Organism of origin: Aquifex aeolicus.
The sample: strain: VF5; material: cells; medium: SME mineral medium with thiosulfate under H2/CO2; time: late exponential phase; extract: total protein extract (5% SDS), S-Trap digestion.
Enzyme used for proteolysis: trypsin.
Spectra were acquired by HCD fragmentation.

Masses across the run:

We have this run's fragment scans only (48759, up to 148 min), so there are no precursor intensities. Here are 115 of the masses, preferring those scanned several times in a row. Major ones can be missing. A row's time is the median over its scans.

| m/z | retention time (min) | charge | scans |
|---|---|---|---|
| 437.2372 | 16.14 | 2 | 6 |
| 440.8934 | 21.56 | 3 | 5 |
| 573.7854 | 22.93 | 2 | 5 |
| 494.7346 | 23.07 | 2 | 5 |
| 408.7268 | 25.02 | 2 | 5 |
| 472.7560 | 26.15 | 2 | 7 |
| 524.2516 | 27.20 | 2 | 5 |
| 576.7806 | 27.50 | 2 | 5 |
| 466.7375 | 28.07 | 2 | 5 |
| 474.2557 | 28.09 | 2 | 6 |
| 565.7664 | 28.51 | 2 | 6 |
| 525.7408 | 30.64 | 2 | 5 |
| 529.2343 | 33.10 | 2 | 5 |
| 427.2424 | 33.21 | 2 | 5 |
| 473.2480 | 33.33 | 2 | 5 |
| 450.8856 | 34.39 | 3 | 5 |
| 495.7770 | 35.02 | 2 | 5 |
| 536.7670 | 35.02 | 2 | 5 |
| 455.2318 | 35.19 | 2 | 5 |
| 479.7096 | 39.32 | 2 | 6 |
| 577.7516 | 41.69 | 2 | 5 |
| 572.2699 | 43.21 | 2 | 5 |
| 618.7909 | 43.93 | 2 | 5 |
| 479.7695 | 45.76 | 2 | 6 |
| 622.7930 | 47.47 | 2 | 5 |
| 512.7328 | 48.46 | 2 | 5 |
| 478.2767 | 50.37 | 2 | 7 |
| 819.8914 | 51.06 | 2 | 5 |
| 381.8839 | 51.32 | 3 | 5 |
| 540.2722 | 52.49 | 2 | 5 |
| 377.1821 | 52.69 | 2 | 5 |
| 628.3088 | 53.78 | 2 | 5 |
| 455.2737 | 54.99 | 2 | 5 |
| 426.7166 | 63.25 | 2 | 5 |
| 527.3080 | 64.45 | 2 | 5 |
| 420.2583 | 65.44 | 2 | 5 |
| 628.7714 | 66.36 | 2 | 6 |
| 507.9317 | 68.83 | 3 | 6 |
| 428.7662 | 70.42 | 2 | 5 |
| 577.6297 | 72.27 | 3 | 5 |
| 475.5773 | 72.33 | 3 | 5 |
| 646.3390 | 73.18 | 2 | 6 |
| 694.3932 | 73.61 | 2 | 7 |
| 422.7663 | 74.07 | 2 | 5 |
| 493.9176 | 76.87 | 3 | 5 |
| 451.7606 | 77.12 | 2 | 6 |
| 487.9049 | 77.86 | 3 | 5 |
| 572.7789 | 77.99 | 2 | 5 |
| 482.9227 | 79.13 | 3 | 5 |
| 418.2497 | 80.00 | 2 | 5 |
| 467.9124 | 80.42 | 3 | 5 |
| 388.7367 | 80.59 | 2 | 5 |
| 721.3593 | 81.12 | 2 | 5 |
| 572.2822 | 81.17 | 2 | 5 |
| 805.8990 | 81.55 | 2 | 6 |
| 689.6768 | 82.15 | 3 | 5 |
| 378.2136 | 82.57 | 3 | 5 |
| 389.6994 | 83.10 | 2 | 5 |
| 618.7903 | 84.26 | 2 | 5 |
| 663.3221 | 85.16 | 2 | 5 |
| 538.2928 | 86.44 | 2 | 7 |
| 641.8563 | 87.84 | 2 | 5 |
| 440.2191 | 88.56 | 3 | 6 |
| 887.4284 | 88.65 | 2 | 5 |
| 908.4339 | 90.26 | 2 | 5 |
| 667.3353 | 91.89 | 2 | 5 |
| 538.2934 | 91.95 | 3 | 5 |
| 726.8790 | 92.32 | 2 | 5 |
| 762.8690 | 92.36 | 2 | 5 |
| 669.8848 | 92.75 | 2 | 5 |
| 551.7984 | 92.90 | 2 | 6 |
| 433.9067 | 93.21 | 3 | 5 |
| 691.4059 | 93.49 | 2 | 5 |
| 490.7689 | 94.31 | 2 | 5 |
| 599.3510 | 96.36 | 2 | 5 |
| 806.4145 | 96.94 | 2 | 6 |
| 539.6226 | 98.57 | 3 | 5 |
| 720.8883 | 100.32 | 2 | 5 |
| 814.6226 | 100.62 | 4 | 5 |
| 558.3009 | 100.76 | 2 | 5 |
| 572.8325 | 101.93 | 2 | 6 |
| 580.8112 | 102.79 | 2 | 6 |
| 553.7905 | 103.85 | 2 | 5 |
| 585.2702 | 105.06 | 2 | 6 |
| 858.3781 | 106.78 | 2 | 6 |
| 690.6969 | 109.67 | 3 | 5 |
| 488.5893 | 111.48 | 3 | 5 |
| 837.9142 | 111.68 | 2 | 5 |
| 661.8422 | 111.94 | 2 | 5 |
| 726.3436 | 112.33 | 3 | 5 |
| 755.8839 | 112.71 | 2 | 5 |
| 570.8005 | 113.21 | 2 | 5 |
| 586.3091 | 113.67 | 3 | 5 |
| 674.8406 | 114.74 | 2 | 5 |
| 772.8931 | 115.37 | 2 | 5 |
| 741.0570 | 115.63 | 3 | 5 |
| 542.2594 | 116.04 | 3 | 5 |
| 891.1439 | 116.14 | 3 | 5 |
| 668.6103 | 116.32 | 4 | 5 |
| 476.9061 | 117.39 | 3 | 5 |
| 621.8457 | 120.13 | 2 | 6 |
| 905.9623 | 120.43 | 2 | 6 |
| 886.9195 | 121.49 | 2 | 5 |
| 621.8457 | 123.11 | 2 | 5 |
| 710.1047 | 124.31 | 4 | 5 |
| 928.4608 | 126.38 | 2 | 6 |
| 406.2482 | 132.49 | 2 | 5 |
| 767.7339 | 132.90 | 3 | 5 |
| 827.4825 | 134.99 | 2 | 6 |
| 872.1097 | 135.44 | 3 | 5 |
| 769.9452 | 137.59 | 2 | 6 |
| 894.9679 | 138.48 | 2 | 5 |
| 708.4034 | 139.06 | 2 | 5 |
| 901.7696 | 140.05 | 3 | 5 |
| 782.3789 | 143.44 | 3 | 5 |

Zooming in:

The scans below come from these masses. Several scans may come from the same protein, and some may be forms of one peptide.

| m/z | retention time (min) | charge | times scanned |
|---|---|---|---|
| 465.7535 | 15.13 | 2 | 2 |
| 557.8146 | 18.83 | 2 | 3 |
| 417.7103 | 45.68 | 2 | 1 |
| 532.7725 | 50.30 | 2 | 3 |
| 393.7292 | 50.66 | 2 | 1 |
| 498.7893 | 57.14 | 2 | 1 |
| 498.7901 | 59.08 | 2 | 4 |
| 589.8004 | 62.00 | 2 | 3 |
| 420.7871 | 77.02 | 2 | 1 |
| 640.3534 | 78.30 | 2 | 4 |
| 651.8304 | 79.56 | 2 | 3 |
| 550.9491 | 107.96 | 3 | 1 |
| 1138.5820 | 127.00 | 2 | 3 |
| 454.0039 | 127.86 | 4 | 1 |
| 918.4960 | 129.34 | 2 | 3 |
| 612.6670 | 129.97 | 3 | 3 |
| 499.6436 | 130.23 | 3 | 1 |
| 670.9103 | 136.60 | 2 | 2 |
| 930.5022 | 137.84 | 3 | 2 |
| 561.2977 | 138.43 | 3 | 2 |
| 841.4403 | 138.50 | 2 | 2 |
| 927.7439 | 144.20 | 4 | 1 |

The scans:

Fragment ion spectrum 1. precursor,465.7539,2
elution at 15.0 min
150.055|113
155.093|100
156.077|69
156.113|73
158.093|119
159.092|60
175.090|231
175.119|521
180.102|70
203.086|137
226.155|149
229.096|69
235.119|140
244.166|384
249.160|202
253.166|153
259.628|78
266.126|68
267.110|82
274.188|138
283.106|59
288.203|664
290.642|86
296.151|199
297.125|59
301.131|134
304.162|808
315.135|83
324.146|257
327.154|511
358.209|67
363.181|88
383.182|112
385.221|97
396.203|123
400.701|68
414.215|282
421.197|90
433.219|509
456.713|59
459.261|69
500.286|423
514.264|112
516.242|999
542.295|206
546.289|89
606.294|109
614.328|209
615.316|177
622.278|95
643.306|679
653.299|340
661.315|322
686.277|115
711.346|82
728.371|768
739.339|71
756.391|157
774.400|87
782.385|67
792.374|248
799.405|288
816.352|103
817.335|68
Explained peaks:
175.119: y1
288.203: y2
546.289: y4
661.315: y5
385.221: b3
514.264: b4
643.306: b5
756.391: b6
158.093: y1-17
799.405: y6-18
400.701: y6-17^2
253.166: b2-17
Plausible peptides:
* IRDEELR: confident, 99%
Source protein: ATP-dependent Clp protease (clpC, O67325)
Likely also present: HWM[Oxidation]TNPK/2 at m/z 465.22, with y2 244.166, b2 324.146, y3 358.209, y4 459.261, y5 606.294, b5 686.277, y6 792.374

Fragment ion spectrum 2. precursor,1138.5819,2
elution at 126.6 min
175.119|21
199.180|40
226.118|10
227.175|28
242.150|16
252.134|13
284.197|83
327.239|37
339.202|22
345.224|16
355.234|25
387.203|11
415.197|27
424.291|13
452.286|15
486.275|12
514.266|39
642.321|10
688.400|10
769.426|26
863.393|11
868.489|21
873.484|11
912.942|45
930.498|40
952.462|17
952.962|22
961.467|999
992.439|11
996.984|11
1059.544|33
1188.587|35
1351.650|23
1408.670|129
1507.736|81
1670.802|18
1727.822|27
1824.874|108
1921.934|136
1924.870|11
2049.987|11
Explained peaks:
175.119: y1
345.224: y3
688.400: y6
873.484: y8
930.498: y9
1059.544: y10
1188.587: y11
1351.650: y12
1408.670: y13
1507.736: y14
1670.802: y15
1727.822: y16
1824.874: y17
912.942: y17^2
1921.934: y18
961.467: y18^2
996.984: y19^2
2049.987: y20
227.175: b2
284.197: b3
355.234: b4
452.286: b5
769.426: b8
868.489: b9
952.462: y18-18^2
952.962: y18-17^2
199.180: a2
327.239: a4
424.291: a5
226.118: internal GAP
242.150: internal QL
252.134: internal PPG
339.202: internal IGAP
415.197: internal PPGY
514.266: internal PPGYV
Plausible peptides:
* LIGAPPGYVGYEEGGQLTEAVR: confident, 99%
Source protein: ATP-dependent Clp protease (clpC, O67325)

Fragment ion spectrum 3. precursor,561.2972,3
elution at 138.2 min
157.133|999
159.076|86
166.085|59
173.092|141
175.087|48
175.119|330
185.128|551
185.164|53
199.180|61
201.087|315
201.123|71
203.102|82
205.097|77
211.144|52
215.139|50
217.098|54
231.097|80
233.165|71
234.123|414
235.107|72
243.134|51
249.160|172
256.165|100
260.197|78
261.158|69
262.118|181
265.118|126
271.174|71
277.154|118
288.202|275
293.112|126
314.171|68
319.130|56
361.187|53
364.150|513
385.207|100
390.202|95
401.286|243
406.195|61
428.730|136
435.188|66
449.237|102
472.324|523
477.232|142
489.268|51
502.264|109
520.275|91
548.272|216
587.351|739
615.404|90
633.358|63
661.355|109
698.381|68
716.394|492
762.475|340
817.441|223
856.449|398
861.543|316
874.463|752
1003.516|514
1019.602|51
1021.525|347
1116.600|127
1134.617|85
Explained peaks:
175.119: y1
288.202: y2
401.286: y3
472.324: y4
587.351: y5
716.394: y6
817.441: y7
874.463: y8
1021.525: y9
1134.617: y10
185.128: b2
256.165: b3
385.207: b4
548.272: b5
661.355: b6
271.174: y2-17
698.381: y6-18
856.449: y8-18
428.730: y8-18^2
1003.516: y9-18
502.264: y9-18^2
1116.600: y10-18
157.133: a2
520.275: a5
633.358: a6
159.076: internal GT
173.092: internal AE-28
201.087: internal AE
203.102: internal TE-28
205.097: internal FG
231.097: internal TE
233.165: internal LF-28
249.160: internal YL-28
261.158: internal LF
265.118: internal EY-28
277.154: internal YL
293.112: internal EY
314.171: internal LAE
364.150: internal AEY
406.195: internal EYL
435.188: internal FGTE
477.232: internal LAEY
Plausible peptides:
* ALAEYLFGTEDALIR: confident, 99%
Source protein: ATP-dependent Clp protease (clpC, O67325)

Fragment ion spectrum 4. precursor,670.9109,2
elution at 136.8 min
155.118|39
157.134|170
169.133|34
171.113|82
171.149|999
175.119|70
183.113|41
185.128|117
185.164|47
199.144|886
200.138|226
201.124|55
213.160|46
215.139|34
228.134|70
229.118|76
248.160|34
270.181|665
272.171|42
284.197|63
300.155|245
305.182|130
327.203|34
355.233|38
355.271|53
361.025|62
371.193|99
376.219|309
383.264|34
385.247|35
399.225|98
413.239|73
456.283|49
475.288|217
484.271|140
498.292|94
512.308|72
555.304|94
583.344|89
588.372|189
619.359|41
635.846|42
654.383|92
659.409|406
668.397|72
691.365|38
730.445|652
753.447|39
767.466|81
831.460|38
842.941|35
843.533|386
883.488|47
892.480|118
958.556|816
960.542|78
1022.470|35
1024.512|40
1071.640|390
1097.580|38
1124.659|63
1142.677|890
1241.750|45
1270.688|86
Explained peaks:
248.160: y2
305.182: y3
376.219: y4
475.288: y5
588.372: y6
659.409: y7
730.445: y8
843.533: y9
958.556: y10
1071.640: y11
1142.677: y12
1241.750: y13
199.144: b2
270.181: b3
383.264: b4
498.292: b5
753.447: b8
1124.659: y12-18
171.149: a2
355.271: a4
157.134: internal AL-28
171.113: internal VA
185.128: internal AL
185.164: internal LV-28
201.124: internal LD-28
213.160: internal LV
228.134: internal VAG
229.118: internal LD
284.197: internal VAL
300.155: internal ALD
355.233: internal AALV
371.193: internal DLAA
399.225: internal VALD
413.239: internal ALDL
Plausible peptides:
* VVALDLAALVAGTK: confident, 99%
Source protein: ATP-dependent Clp protease (clpC, O67325)

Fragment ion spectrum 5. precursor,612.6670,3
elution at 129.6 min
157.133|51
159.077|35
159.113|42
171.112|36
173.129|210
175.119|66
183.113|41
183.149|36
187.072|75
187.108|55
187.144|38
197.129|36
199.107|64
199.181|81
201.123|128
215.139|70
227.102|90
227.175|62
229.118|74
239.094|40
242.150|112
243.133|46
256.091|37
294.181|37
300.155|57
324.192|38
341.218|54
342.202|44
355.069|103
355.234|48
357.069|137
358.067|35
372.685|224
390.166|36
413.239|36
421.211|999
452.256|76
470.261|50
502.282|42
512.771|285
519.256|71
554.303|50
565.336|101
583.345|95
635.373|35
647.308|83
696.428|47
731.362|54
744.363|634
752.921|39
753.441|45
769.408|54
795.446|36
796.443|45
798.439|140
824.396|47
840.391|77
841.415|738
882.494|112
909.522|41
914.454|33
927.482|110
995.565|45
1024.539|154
Explained peaks:
175.119: y1
519.256: y4
647.308: y5
744.363: y6
372.685: y6^2
841.415: y7
421.211: y7^2
229.118: b2
342.202: b3
470.261: b4
583.345: b5
696.428: b6
882.494: b8
824.396: y7-17
324.192: b3-18
565.336: b5-18
201.123: a2
159.077: internal GE-28
171.112: internal LG
187.072: internal GE
199.181: internal LL-28
215.139: internal EL-28
227.175: internal LL
242.150: internal LQ
243.133: internal EL
300.155: internal LGE
341.218: internal VLQ
355.234: internal LQL
413.239: internal LLGE
Plausible peptides:
* EVLQLLGELPPQESQR: confident, 99%
Source protein: ATP-dependent Clp protease (clpC, O67325)

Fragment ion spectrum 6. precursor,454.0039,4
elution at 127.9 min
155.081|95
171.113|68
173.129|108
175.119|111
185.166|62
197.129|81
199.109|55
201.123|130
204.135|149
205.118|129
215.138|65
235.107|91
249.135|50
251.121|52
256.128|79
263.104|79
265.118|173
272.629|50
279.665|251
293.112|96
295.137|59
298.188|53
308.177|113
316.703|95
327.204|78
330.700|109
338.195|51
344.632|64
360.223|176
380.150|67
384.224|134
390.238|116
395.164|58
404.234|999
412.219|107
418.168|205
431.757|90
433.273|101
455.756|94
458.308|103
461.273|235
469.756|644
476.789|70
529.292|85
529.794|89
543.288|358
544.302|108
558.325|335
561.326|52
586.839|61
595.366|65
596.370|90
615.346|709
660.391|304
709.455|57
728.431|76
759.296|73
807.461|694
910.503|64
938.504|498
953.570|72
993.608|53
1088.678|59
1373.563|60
Explained peaks:
204.135: y2
360.223: y4
461.273: y5
558.325: y6
279.665: y6^2
615.346: y7
308.177: y7^2
728.431: y8
561.326: b5
660.391: b6
330.700: b6^2
807.461: b7
404.234: b7^2
938.504: b8
469.756: b8^2
543.288: b9^2
544.302: b5-17
910.503: a8
155.081: internal GP
171.113: internal IG
199.109: internal PT
256.128: internal GPT
412.219: internal PTGVG
Plausible peptides:
* HRPIGVFMFLGPTGVGK: confident, 99%
Source protein: ATP-dependent Clp protease (clpC, O67325)

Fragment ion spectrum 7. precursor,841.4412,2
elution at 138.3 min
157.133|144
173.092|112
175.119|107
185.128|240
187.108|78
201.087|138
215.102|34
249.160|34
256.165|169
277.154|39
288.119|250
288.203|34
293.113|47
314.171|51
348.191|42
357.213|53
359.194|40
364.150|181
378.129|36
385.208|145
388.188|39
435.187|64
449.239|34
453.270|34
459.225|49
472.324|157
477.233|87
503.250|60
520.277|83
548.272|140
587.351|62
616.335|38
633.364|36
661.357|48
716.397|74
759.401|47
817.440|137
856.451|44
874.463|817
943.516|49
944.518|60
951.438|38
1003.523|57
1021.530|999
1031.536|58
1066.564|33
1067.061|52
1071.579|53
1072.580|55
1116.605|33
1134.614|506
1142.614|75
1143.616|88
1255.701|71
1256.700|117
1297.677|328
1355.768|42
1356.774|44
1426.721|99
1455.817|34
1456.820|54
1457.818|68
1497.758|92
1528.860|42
The same neutral mass as scan 3, in a different charge state and at about the same time. Shared peaks include scan 3's y2, y4, y5, y6, y7, y8, y9 and y10.
Explained peaks:
175.119: y1
288.203: y2
472.324: y4
587.351: y5
716.397: y6
817.440: y7
874.463: y8
1021.530: y9
1134.614: y10
1297.677: y11
1426.721: y12
1497.758: y13
185.128: b2
256.165: b3
385.208: b4
548.272: b5
661.357: b6
856.451: y8-18
1003.523: y9-18
1116.605: y10-18
157.133: a2
357.213: a4
520.277: a5
633.364: a6
173.092: internal AE-28
201.087: internal AE
249.160: internal YL-28
277.154: internal YL
288.119: internal GTE
293.113: internal EY
314.171: internal LAE
364.150: internal AEY
435.187: internal FGTE
477.233: internal LAEY
Plausible peptides:
* ALAEYLFGTEDALIR: confident, 99%
Source protein: ATP-dependent Clp protease (clpC, O67325)

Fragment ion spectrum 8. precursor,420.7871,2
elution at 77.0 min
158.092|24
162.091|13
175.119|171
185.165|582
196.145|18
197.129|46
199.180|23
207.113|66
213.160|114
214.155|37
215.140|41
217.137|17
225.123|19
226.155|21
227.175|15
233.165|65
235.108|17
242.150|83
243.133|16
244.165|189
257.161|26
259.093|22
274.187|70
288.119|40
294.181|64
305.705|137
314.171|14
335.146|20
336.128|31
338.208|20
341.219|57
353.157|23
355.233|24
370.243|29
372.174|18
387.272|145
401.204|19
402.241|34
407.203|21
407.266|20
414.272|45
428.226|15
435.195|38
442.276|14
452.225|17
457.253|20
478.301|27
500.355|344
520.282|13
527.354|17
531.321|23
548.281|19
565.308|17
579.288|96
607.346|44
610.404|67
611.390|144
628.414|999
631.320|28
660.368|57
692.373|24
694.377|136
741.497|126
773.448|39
Explained peaks:
175.119: y1
274.187: y2
387.272: y3
500.355: y4
628.414: y5
741.497: y6
213.160: b2
341.219: b3
158.092: y1-17
257.161: y2-17
370.243: y3-17
611.390: y5-17
185.165: a2
199.180: internal IL-28
214.155: internal IQ-28
227.175: internal IL
242.150: internal IQ
355.233: internal IQI
Plausible peptides:
* VIQILVR: confident, 99%
Source protein: ATP-dependent Clp protease (clpC, O67325)
Likely also present: IEELLEEVRK/3 at m/z 419.91, with b2 243.133, b3 372.174, y4 531.321, y5 660.368, y6 773.448

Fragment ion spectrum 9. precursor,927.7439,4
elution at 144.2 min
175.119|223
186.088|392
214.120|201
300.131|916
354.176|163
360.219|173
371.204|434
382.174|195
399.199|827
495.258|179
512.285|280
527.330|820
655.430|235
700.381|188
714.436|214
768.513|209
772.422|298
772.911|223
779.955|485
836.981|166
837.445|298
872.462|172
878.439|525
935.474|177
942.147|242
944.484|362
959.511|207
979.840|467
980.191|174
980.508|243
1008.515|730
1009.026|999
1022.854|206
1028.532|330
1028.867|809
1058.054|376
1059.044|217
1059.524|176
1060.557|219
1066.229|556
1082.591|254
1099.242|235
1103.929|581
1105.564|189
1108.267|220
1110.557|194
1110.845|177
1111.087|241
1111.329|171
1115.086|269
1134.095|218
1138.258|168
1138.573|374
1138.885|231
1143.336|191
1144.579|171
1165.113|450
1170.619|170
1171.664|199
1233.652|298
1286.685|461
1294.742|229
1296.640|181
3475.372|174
Explained peaks:
175.119: y1
527.330: y5
655.430: y6
768.513: y7
1171.664: y11
1286.685: y12
700.381: y13^2
872.462: y17^2
944.484: y19^2
1008.515: y21^2
1058.054: y22^2
1165.113: y24^2
1233.652: y25^2
1028.532: y30^3
1066.229: y31^3
1103.929: y32^3
186.088: b2
300.131: b3
399.199: b4
512.285: b5
935.474: y19-18^2
382.174: b4-17
495.258: b5-17
371.204: a4
214.120: internal NV
1028.867: y30^3 isotope
Plausible peptides:
* ANNVILFIDELHTLVGAGSAEGSIDASNMLKPALAR: confident, 99%
Source protein: ATP-dependent Clp protease (clpC, O67325)

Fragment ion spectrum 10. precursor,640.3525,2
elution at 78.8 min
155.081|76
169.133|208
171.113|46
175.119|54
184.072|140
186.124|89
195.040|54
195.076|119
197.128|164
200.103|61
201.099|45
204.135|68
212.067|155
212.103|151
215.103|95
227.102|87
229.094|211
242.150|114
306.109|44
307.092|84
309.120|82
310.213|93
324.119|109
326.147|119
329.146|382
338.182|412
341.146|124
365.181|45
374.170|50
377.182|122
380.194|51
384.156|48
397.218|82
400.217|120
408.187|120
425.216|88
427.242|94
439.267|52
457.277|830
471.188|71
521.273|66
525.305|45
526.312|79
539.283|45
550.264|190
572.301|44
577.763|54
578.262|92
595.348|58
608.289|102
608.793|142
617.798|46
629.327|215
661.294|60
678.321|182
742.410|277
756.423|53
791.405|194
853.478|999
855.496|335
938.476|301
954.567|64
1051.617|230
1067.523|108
Explained peaks:
204.135: y2
457.277: y5
572.301: y6
629.327: y7
742.410: y8
855.496: y9
954.567: y10
1051.617: y11
526.312: y11^2
229.094: b2
326.147: b3
425.216: b4
186.124: y2-18
212.067: b2-17
309.120: b3-17
408.187: b4-17
521.273: b5-17
201.099: a2
397.218: a4
310.213: internal PVL
595.348: internal PVLLGD
Plausible peptides:
* NNPVLLGDPGVGK: confident, 99%
Source protein: ATP-dependent Clp protease (clpC, O67325)
Likely also present: NPEFIQPDYR/2 at m/z 639.81, with y1 175.119, b2 212.103, y2 338.182, b3 341.146, y4 550.264, y5 678.321, y6 791.405, y7 938.476, y8 1067.523

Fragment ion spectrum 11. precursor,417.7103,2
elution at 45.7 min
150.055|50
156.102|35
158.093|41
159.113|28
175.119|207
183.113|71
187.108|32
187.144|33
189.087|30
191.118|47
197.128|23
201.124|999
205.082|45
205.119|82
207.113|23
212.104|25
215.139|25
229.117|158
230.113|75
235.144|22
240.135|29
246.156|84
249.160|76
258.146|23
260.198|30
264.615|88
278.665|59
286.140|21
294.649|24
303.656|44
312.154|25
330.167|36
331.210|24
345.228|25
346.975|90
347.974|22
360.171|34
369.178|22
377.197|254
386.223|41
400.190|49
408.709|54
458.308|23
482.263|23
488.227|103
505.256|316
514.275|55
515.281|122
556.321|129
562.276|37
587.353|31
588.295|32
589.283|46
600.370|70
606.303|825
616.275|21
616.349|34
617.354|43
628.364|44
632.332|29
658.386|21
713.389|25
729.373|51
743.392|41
Explained peaks:
175.119: y1
246.156: y2
377.197: y3
505.256: y4
606.303: y5
303.656: y5^2
229.117: b2
330.167: b3
158.093: y1-17
360.171: y3-17
488.227: y4-17
588.295: y5-18
589.283: y5-17
294.649: y5-18^2
312.154: b3-18
201.124: a2
408.709: p-18^2
187.144: internal LT-28
197.128: internal LT-18
212.104: internal TQ-18
215.139: internal LT
230.113: internal TQ
Plausible peptides:
* DLTQMAR: confident, 99%
Source protein: ATP-dependent Clp protease (clpC, O67325)

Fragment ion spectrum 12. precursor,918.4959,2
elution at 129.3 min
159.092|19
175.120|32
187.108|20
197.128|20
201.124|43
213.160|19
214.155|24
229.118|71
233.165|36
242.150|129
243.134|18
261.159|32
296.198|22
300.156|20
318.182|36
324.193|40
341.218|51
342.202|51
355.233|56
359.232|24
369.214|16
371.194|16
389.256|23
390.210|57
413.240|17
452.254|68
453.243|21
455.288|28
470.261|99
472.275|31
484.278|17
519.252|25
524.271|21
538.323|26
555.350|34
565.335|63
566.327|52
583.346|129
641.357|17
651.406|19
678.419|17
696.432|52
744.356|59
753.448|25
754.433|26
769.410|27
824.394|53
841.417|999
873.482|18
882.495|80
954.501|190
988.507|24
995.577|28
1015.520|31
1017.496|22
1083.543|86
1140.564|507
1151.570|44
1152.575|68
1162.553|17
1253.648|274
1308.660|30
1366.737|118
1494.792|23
The same neutral mass as scan 5, at another charge and at about the same time. Shared peaks include scan 5's b4, b5, b6, b8, y1, y4, y6 and y7.
Explained peaks:
175.120: y1
390.210: y3
519.252: y4
744.356: y6
841.417: y7
954.501: y8
1083.543: y9
1140.564: y10
1253.648: y11
1366.737: y12
1494.792: y13
229.118: b2
342.202: b3
470.261: b4
583.346: b5
696.432: b6
753.448: b7
882.495: b8
995.577: b9
824.394: y7-17
324.193: b3-18
452.254: b4-18
565.335: b5-18
678.419: b6-18
201.124: a2
555.350: a5
213.160: internal VL
214.155: internal LQ-28
242.150: internal LQ
243.134: internal EL
300.156: internal LGE
341.218: internal VLQ
355.233: internal LQL
413.240: internal LLGE
Plausible peptides:
* EVLQLLGELPPQESQR: confident, 99%
Source protein: ATP-dependent Clp protease (clpC, O67325)

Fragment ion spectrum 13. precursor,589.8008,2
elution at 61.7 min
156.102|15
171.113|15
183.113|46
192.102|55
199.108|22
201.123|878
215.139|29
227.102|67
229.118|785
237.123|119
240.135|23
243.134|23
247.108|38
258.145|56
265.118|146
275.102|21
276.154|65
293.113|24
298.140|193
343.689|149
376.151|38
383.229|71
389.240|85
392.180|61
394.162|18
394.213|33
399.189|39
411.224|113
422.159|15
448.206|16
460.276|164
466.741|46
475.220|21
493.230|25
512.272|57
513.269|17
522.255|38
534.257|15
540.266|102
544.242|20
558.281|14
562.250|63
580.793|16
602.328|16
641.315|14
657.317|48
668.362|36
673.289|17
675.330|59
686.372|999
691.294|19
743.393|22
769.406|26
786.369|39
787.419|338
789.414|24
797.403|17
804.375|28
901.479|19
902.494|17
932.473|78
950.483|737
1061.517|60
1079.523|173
Explained peaks:
276.154: y2
389.240: y3
460.276: y4
686.372: y6
343.689: y6^2
787.419: y7
394.213: y7^2
950.483: y8
1079.523: y9
540.266: y9^2
229.118: b2
392.180: b3
493.230: b4
258.145: y2-18
668.362: y6-18
769.406: y7-18
932.473: y8-18
466.741: y8-18^2
1061.517: y9-18
475.220: b4-18
201.123: a2
580.793: p-18^2
171.113: internal TP-28
199.108: internal TP
215.139: internal IE-28
227.102: internal PE
237.123: internal YT-28
243.134: internal IE
247.108: internal YT-18
265.118: internal YT
275.102: internal EY-18
293.113: internal EY
298.140: internal PEA
376.151: internal EYT-18
394.162: internal EYT
399.189: internal TPEA
411.224: internal PEAI
Plausible peptides:
* VEYTPEAIEK: confident, 99%
Source protein: ATP-dependent Clp protease (clpC, O67325)

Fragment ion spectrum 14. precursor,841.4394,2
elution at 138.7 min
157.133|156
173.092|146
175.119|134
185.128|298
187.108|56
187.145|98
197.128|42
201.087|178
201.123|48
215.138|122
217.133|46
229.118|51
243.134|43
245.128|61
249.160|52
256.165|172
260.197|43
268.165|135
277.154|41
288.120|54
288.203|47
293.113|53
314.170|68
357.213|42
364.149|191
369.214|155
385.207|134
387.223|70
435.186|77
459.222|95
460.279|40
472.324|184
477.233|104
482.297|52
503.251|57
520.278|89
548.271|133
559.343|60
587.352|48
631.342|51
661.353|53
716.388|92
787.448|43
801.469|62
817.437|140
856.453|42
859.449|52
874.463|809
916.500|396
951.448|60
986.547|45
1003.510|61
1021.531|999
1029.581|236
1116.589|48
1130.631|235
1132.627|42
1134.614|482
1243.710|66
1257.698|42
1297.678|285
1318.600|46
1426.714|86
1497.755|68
The same precursor as scan 7 and at about the same time. Recurring here: scan 7's y6, y7, y8, y9, y10, y11, y12 and y13.
Explained peaks:
175.119: y1
288.203: y2
472.324: y4
587.352: y5
716.388: y6
817.437: y7
874.463: y8
1021.531: y9
1134.614: y10
1297.678: y11
1426.714: y12
1497.755: y13
185.128: b2
256.165: b3
385.207: b4
548.271: b5
661.353: b6
856.453: y8-18
1003.510: y9-18
157.133: a2
357.213: a4
520.278: a5
173.092: internal AE-28
201.087: internal AE
249.160: internal YL-28
277.154: internal YL
288.120: internal GTE
293.113: internal EY
314.170: internal LAE
364.149: internal AEY
435.186: internal FGTE
477.233: internal LAEY
Plausible peptides:
* ALAEYLFGTEDALIR: confident, 99%
Source protein: ATP-dependent Clp protease (clpC, O67325)

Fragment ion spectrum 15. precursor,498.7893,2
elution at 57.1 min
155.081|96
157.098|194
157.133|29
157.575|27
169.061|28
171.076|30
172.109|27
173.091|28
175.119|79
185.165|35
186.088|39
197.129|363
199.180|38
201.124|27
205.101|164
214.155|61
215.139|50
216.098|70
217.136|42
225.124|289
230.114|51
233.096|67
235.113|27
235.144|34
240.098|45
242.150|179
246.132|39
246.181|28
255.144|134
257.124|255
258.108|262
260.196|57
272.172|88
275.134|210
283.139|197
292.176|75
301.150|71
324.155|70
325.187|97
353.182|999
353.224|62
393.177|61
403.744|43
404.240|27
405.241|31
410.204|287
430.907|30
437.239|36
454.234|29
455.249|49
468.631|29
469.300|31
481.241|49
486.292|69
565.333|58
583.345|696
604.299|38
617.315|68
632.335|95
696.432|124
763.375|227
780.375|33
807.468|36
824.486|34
Explained peaks:
260.196: y2
486.292: y4
583.345: y5
292.176: y5^2
696.432: y6
824.486: y7
173.091: b2
301.150: b3
565.333: y5-18
807.468: y7-17
403.744: y7-18^2
155.081: b2-18
283.139: b3-18
324.155: internal PPE
437.239: internal LPPE
Plausible peptides:
* ATQLPPELK: confident, 99%
Source protein: ATP-dependent Clp protease (clpC, O67325)

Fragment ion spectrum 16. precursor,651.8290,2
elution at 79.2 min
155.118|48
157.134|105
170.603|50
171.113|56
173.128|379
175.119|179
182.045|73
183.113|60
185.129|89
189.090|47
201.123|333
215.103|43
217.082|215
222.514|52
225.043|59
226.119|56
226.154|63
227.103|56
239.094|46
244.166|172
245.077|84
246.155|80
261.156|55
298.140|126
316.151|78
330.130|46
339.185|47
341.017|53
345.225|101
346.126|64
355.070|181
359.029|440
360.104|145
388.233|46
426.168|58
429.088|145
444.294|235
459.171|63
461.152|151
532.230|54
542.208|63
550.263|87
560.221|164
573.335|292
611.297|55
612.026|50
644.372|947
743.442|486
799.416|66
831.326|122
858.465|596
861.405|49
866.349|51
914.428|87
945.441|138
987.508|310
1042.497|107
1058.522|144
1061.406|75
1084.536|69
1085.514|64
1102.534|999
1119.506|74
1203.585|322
Explained peaks:
175.119: y1
246.155: y2
345.225: y3
444.294: y4
573.335: y5
644.372: y6
743.442: y7
858.465: y8
987.508: y9
1102.534: y10
1203.585: y11
201.123: b2
316.151: b3
560.221: b5
1084.536: y10-18
1085.514: y10-17
183.113: b2-18
298.140: b3-18
542.208: b5-18
173.128: a2
171.113: internal VA
215.103: internal DV
217.082: internal TD
245.077: internal DE
346.126: internal TDE
360.104: internal DED
459.171: internal DEDV
461.152: internal TDED
Plausible peptides:
* VTDEDVAEVVAR: confident, 99%
Source protein: ATP-dependent Clp protease (clpC, O67325)

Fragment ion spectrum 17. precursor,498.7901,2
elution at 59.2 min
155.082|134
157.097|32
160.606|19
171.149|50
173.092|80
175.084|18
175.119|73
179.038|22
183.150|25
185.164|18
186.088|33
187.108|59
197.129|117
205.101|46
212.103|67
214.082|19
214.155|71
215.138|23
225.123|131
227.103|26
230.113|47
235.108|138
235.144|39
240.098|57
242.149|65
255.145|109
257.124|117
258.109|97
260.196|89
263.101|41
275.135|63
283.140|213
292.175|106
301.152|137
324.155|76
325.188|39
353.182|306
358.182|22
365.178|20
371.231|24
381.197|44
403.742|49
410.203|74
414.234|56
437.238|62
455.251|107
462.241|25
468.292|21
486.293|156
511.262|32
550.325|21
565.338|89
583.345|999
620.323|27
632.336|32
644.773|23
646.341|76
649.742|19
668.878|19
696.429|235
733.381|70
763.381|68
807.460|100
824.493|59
Same precursor as scan 15, but 2 min later. Recurring here: scan 15's b2, b3, y2, y4, y5, y5^2, y6 and y7.
Explained peaks:
260.196: y2
486.293: y4
583.345: y5
292.175: y5^2
696.429: y6
824.493: y7
173.092: b2
301.152: b3
414.234: b4
371.231: y3-18
565.338: y5-18
807.460: y7-17
403.742: y7-18^2
155.082: b2-18
283.140: b3-18
212.103: internal TQ-18
214.155: internal QL-28
227.103: internal PE
230.113: internal TQ
242.149: internal QL
324.155: internal PPE
437.238: internal LPPE
Plausible peptides:
* ATQLPPELK: confident, 99%
Source protein: ATP-dependent Clp protease (clpC, O67325)

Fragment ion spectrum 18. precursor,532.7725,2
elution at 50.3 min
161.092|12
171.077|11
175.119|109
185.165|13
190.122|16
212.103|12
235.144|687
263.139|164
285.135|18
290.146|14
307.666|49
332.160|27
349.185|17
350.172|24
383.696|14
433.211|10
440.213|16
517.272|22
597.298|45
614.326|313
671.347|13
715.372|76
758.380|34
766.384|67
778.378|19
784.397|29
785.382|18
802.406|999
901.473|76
Explained peaks:
175.119: y1
290.146: y2
517.272: y4
614.326: y5
307.666: y5^2
715.372: y6
802.406: y7
901.473: y8
263.139: b2
350.172: b3
597.298: y5-17
349.185: y6-18^2
784.397: y7-18
785.382: y7-17
332.160: b3-18
433.211: b4-18
235.144: a2
212.103: internal PN
440.213: internal PNLD
Plausible peptides:
* YVSTPNLDR: confident, 99%
Source protein: ATP-dependent Clp protease (clpC, O67325)

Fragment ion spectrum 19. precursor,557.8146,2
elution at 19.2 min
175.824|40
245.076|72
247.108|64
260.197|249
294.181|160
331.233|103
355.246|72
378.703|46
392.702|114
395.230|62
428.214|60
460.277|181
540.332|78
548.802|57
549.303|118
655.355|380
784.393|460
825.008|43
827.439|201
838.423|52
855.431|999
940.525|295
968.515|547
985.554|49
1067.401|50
Explained peaks:
260.197: y2
331.233: y3
460.277: y4
355.246: b3
540.332: b5
655.355: b6
784.393: b7
392.702: b7^2
855.431: b8
428.214: b8^2
968.515: b9
827.439: a8
940.525: a9
548.802: p-18^2
549.303: p-17^2
245.076: internal DE
Plausible peptides:
* RVVGQDEAIK: confident, 99%
Source protein: ATP-dependent Clp protease (clpC, O67325)

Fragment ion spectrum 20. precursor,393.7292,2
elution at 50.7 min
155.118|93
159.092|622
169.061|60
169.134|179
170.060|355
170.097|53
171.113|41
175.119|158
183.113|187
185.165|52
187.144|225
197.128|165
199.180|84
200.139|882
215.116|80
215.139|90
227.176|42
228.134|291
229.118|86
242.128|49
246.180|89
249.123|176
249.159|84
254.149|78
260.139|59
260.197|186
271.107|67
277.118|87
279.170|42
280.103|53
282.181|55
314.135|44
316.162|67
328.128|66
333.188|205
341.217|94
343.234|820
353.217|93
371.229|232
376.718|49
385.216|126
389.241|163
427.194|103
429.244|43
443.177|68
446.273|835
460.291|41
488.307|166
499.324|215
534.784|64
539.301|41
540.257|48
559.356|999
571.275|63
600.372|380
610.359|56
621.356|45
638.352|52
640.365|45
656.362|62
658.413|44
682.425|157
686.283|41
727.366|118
Explained peaks:
246.180: y2
343.234: y3
499.324: y5
600.372: y6
260.139: a2
385.216: p-17^2
254.149: internal GVP
353.217: internal GVPV
159.092: imm. W
Plausible peptides:
* WTGVPVK: probable, 95%
Source protein: ATP-dependent Clp protease (clpC, O67325)
Likely also present: NLIITGR/2 at m/z 393.75, with y1 175.119, b2 228.134, y3 333.188, b3 341.217, y4 446.273, y5 559.356

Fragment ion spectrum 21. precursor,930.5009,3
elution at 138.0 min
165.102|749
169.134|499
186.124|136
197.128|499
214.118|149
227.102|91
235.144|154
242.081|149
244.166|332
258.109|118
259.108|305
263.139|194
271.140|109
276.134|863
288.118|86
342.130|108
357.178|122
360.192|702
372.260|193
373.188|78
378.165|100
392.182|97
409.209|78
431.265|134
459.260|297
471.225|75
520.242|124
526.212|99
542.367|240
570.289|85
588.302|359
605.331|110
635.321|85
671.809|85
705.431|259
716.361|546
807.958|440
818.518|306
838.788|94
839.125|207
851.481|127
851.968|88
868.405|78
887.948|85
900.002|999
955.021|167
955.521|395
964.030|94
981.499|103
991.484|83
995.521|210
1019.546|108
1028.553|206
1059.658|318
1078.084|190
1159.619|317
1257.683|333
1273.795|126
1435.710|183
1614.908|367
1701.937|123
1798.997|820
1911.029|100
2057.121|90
Explained peaks:
244.166: y2
372.260: y3
542.367: y5
705.431: y6
818.518: y7
1059.658: y9
1273.795: y11
1614.908: y14
807.958: y14^2
1701.937: y15
851.481: y15^2
1798.997: y16
900.002: y16^2
964.030: y17^2
1028.553: y18^2
1078.084: y19^2
1159.619: y20^2
1257.683: y22^2
838.788: y22^3
276.134: b2
373.188: b3
635.321: b5
991.484: b8
955.021: y17-18^2
955.521: y17-17^2
1019.546: y18-18^2
259.108: b2-17
169.134: internal PV-28
197.128: internal PV
227.102: internal PE
235.144: internal VY-28
258.109: internal EQ
263.139: internal VY
342.130: internal PED
357.178: internal VEQ
360.192: internal PVY
392.182: internal YVE
459.260: internal PVYV
520.242: internal YVEQ
526.212: internal PSPED
588.302: internal PVYVE
716.361: internal PVYVEQ
839.125: y22^3 isotope
Plausible peptides:
* FQPVYVEQPSPEDTIQILYGLKPK: confident, 99%
Source protein: ATP-dependent Clp protease (clpC, O67325)

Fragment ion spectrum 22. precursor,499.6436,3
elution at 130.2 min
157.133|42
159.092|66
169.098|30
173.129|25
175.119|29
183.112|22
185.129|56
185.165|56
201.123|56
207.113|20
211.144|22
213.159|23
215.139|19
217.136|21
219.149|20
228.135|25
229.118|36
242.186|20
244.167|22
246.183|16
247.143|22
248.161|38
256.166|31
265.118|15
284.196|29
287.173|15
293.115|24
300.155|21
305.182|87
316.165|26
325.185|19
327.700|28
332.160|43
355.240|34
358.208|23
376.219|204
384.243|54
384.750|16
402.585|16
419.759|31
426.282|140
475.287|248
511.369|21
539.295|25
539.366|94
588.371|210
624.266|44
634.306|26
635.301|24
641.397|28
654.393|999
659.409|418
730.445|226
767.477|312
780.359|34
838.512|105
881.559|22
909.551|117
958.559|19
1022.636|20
Against scan 4, this peptide measures about 156.10 Da heavier. Recurring here: scan 4's y2, y3, y4, y5, y6, y7, y8 and y10. Shifted by that mass: that scan's b3 to 426.282 (b4 here), b4 to 539.366 (b5 here), b5 to 654.393 (b6 here), b8 to 909.551 (b9 here).
Explained peaks:
248.161: y2
305.182: y3
376.219: y4
475.287: y5
588.371: y6
659.409: y7
730.445: y8
958.559: y10
426.282: b4
539.366: b5
654.393: b6
327.700: b6^2
767.477: b7
384.243: b7^2
838.512: b8
419.759: b8^2
909.551: b9
1022.636: b10
287.173: y3-18
358.208: y4-18
641.397: y7-18
511.369: a5
881.559: a9
157.133: internal AL-28
185.129: internal AL
185.165: internal LV-28
201.123: internal LD-28
213.159: internal LV
228.135: internal VAG
229.118: internal LD
256.166: internal LAA
284.196: internal VAL
300.155: internal ALD
Plausible peptides:
* RVVALDLAALVAGTK: confident, 99%
Source protein: ATP-dependent Clp protease (clpC, O67325)

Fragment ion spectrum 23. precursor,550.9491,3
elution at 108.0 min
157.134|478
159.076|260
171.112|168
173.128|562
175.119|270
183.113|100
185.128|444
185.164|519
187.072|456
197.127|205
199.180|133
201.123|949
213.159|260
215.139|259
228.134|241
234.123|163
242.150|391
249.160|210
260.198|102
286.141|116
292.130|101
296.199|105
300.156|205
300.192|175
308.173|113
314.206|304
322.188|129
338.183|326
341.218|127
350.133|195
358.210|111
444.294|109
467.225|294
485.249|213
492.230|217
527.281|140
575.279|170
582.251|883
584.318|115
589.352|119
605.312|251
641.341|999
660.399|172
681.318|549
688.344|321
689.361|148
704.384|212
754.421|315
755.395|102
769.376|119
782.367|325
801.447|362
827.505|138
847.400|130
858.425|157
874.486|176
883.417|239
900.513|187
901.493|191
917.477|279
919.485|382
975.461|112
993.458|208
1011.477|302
Explained peaks:
175.119: y1
338.183: y2
467.225: y3
582.251: y4
681.318: y5
782.367: y6
883.417: y7
1011.477: y9
187.072: b2
300.156: b3
527.281: b5
993.458: y9-18
159.076: a2
242.150: internal IGA
341.218: internal IQV
Plausible peptides:
* GEIQVIGATTVDEYR: confident, 99%
Source protein: ATP-dependent Clp protease (clpC, O67325)

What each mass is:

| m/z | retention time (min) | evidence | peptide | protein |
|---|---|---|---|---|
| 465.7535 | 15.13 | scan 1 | IRDEELR | clpC |
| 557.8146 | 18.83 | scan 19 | RVVGQDEAIK | clpC |
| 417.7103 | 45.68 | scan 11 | DLTQMAR | clpC |
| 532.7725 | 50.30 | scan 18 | YVSTPNLDR | clpC |
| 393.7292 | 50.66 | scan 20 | WTGVPVK | clpC |
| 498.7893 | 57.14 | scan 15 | ATQLPPELK | clpC |
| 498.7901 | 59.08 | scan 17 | ATQLPPELK | clpC |
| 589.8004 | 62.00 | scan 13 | VEYTPEAIEK | clpC |
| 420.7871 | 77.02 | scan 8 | VIQILVR | clpC |
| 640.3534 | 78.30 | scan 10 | NNPVLLGDPGVGK | clpC |
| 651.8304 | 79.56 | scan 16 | VTDEDVAEVVAR | clpC |
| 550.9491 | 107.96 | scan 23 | GEIQVIGATTVDEYR | clpC |
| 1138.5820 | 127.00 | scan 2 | LIGAPPGYVGYEEGGQLTEAVR | clpC |
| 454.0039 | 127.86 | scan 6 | HRPIGVFMFLGPTGVGK | clpC |
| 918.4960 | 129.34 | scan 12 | EVLQLLGELPPQESQR | clpC |
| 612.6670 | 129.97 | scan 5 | EVLQLLGELPPQESQR | clpC |
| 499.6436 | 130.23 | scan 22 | RVVALDLAALVAGTK | clpC |
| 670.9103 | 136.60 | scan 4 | VVALDLAALVAGTK | clpC |
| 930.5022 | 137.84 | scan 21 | FQPVYVEQPSPEDTIQILYGLKPK | clpC |
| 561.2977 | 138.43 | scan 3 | ALAEYLFGTEDALIR | clpC |
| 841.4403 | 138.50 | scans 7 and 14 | ALAEYLFGTEDALIR | clpC |
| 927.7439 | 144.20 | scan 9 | ANNVILFIDELHTLVGAGSAEGSIDASNMLKPALAR | clpC |

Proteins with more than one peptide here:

- Scans 1, 2, 3, 4, 5, 6, 7, 8, 9, 10, 11, 12, 13, 14, 15, 16, 17, 18, 19, 20, 21, 22 and 23: 19 peptides of ATP-dependent Clp protease (clpC, O67325). These scans cover residues 134-158, 162-168, 185-191, 195-207, 231-245, 264-314, 327-350, 357-366, 399-407, 435-441, 464-482, 502-511, 528-544, 550-564 and 579-600 of its 810 residues.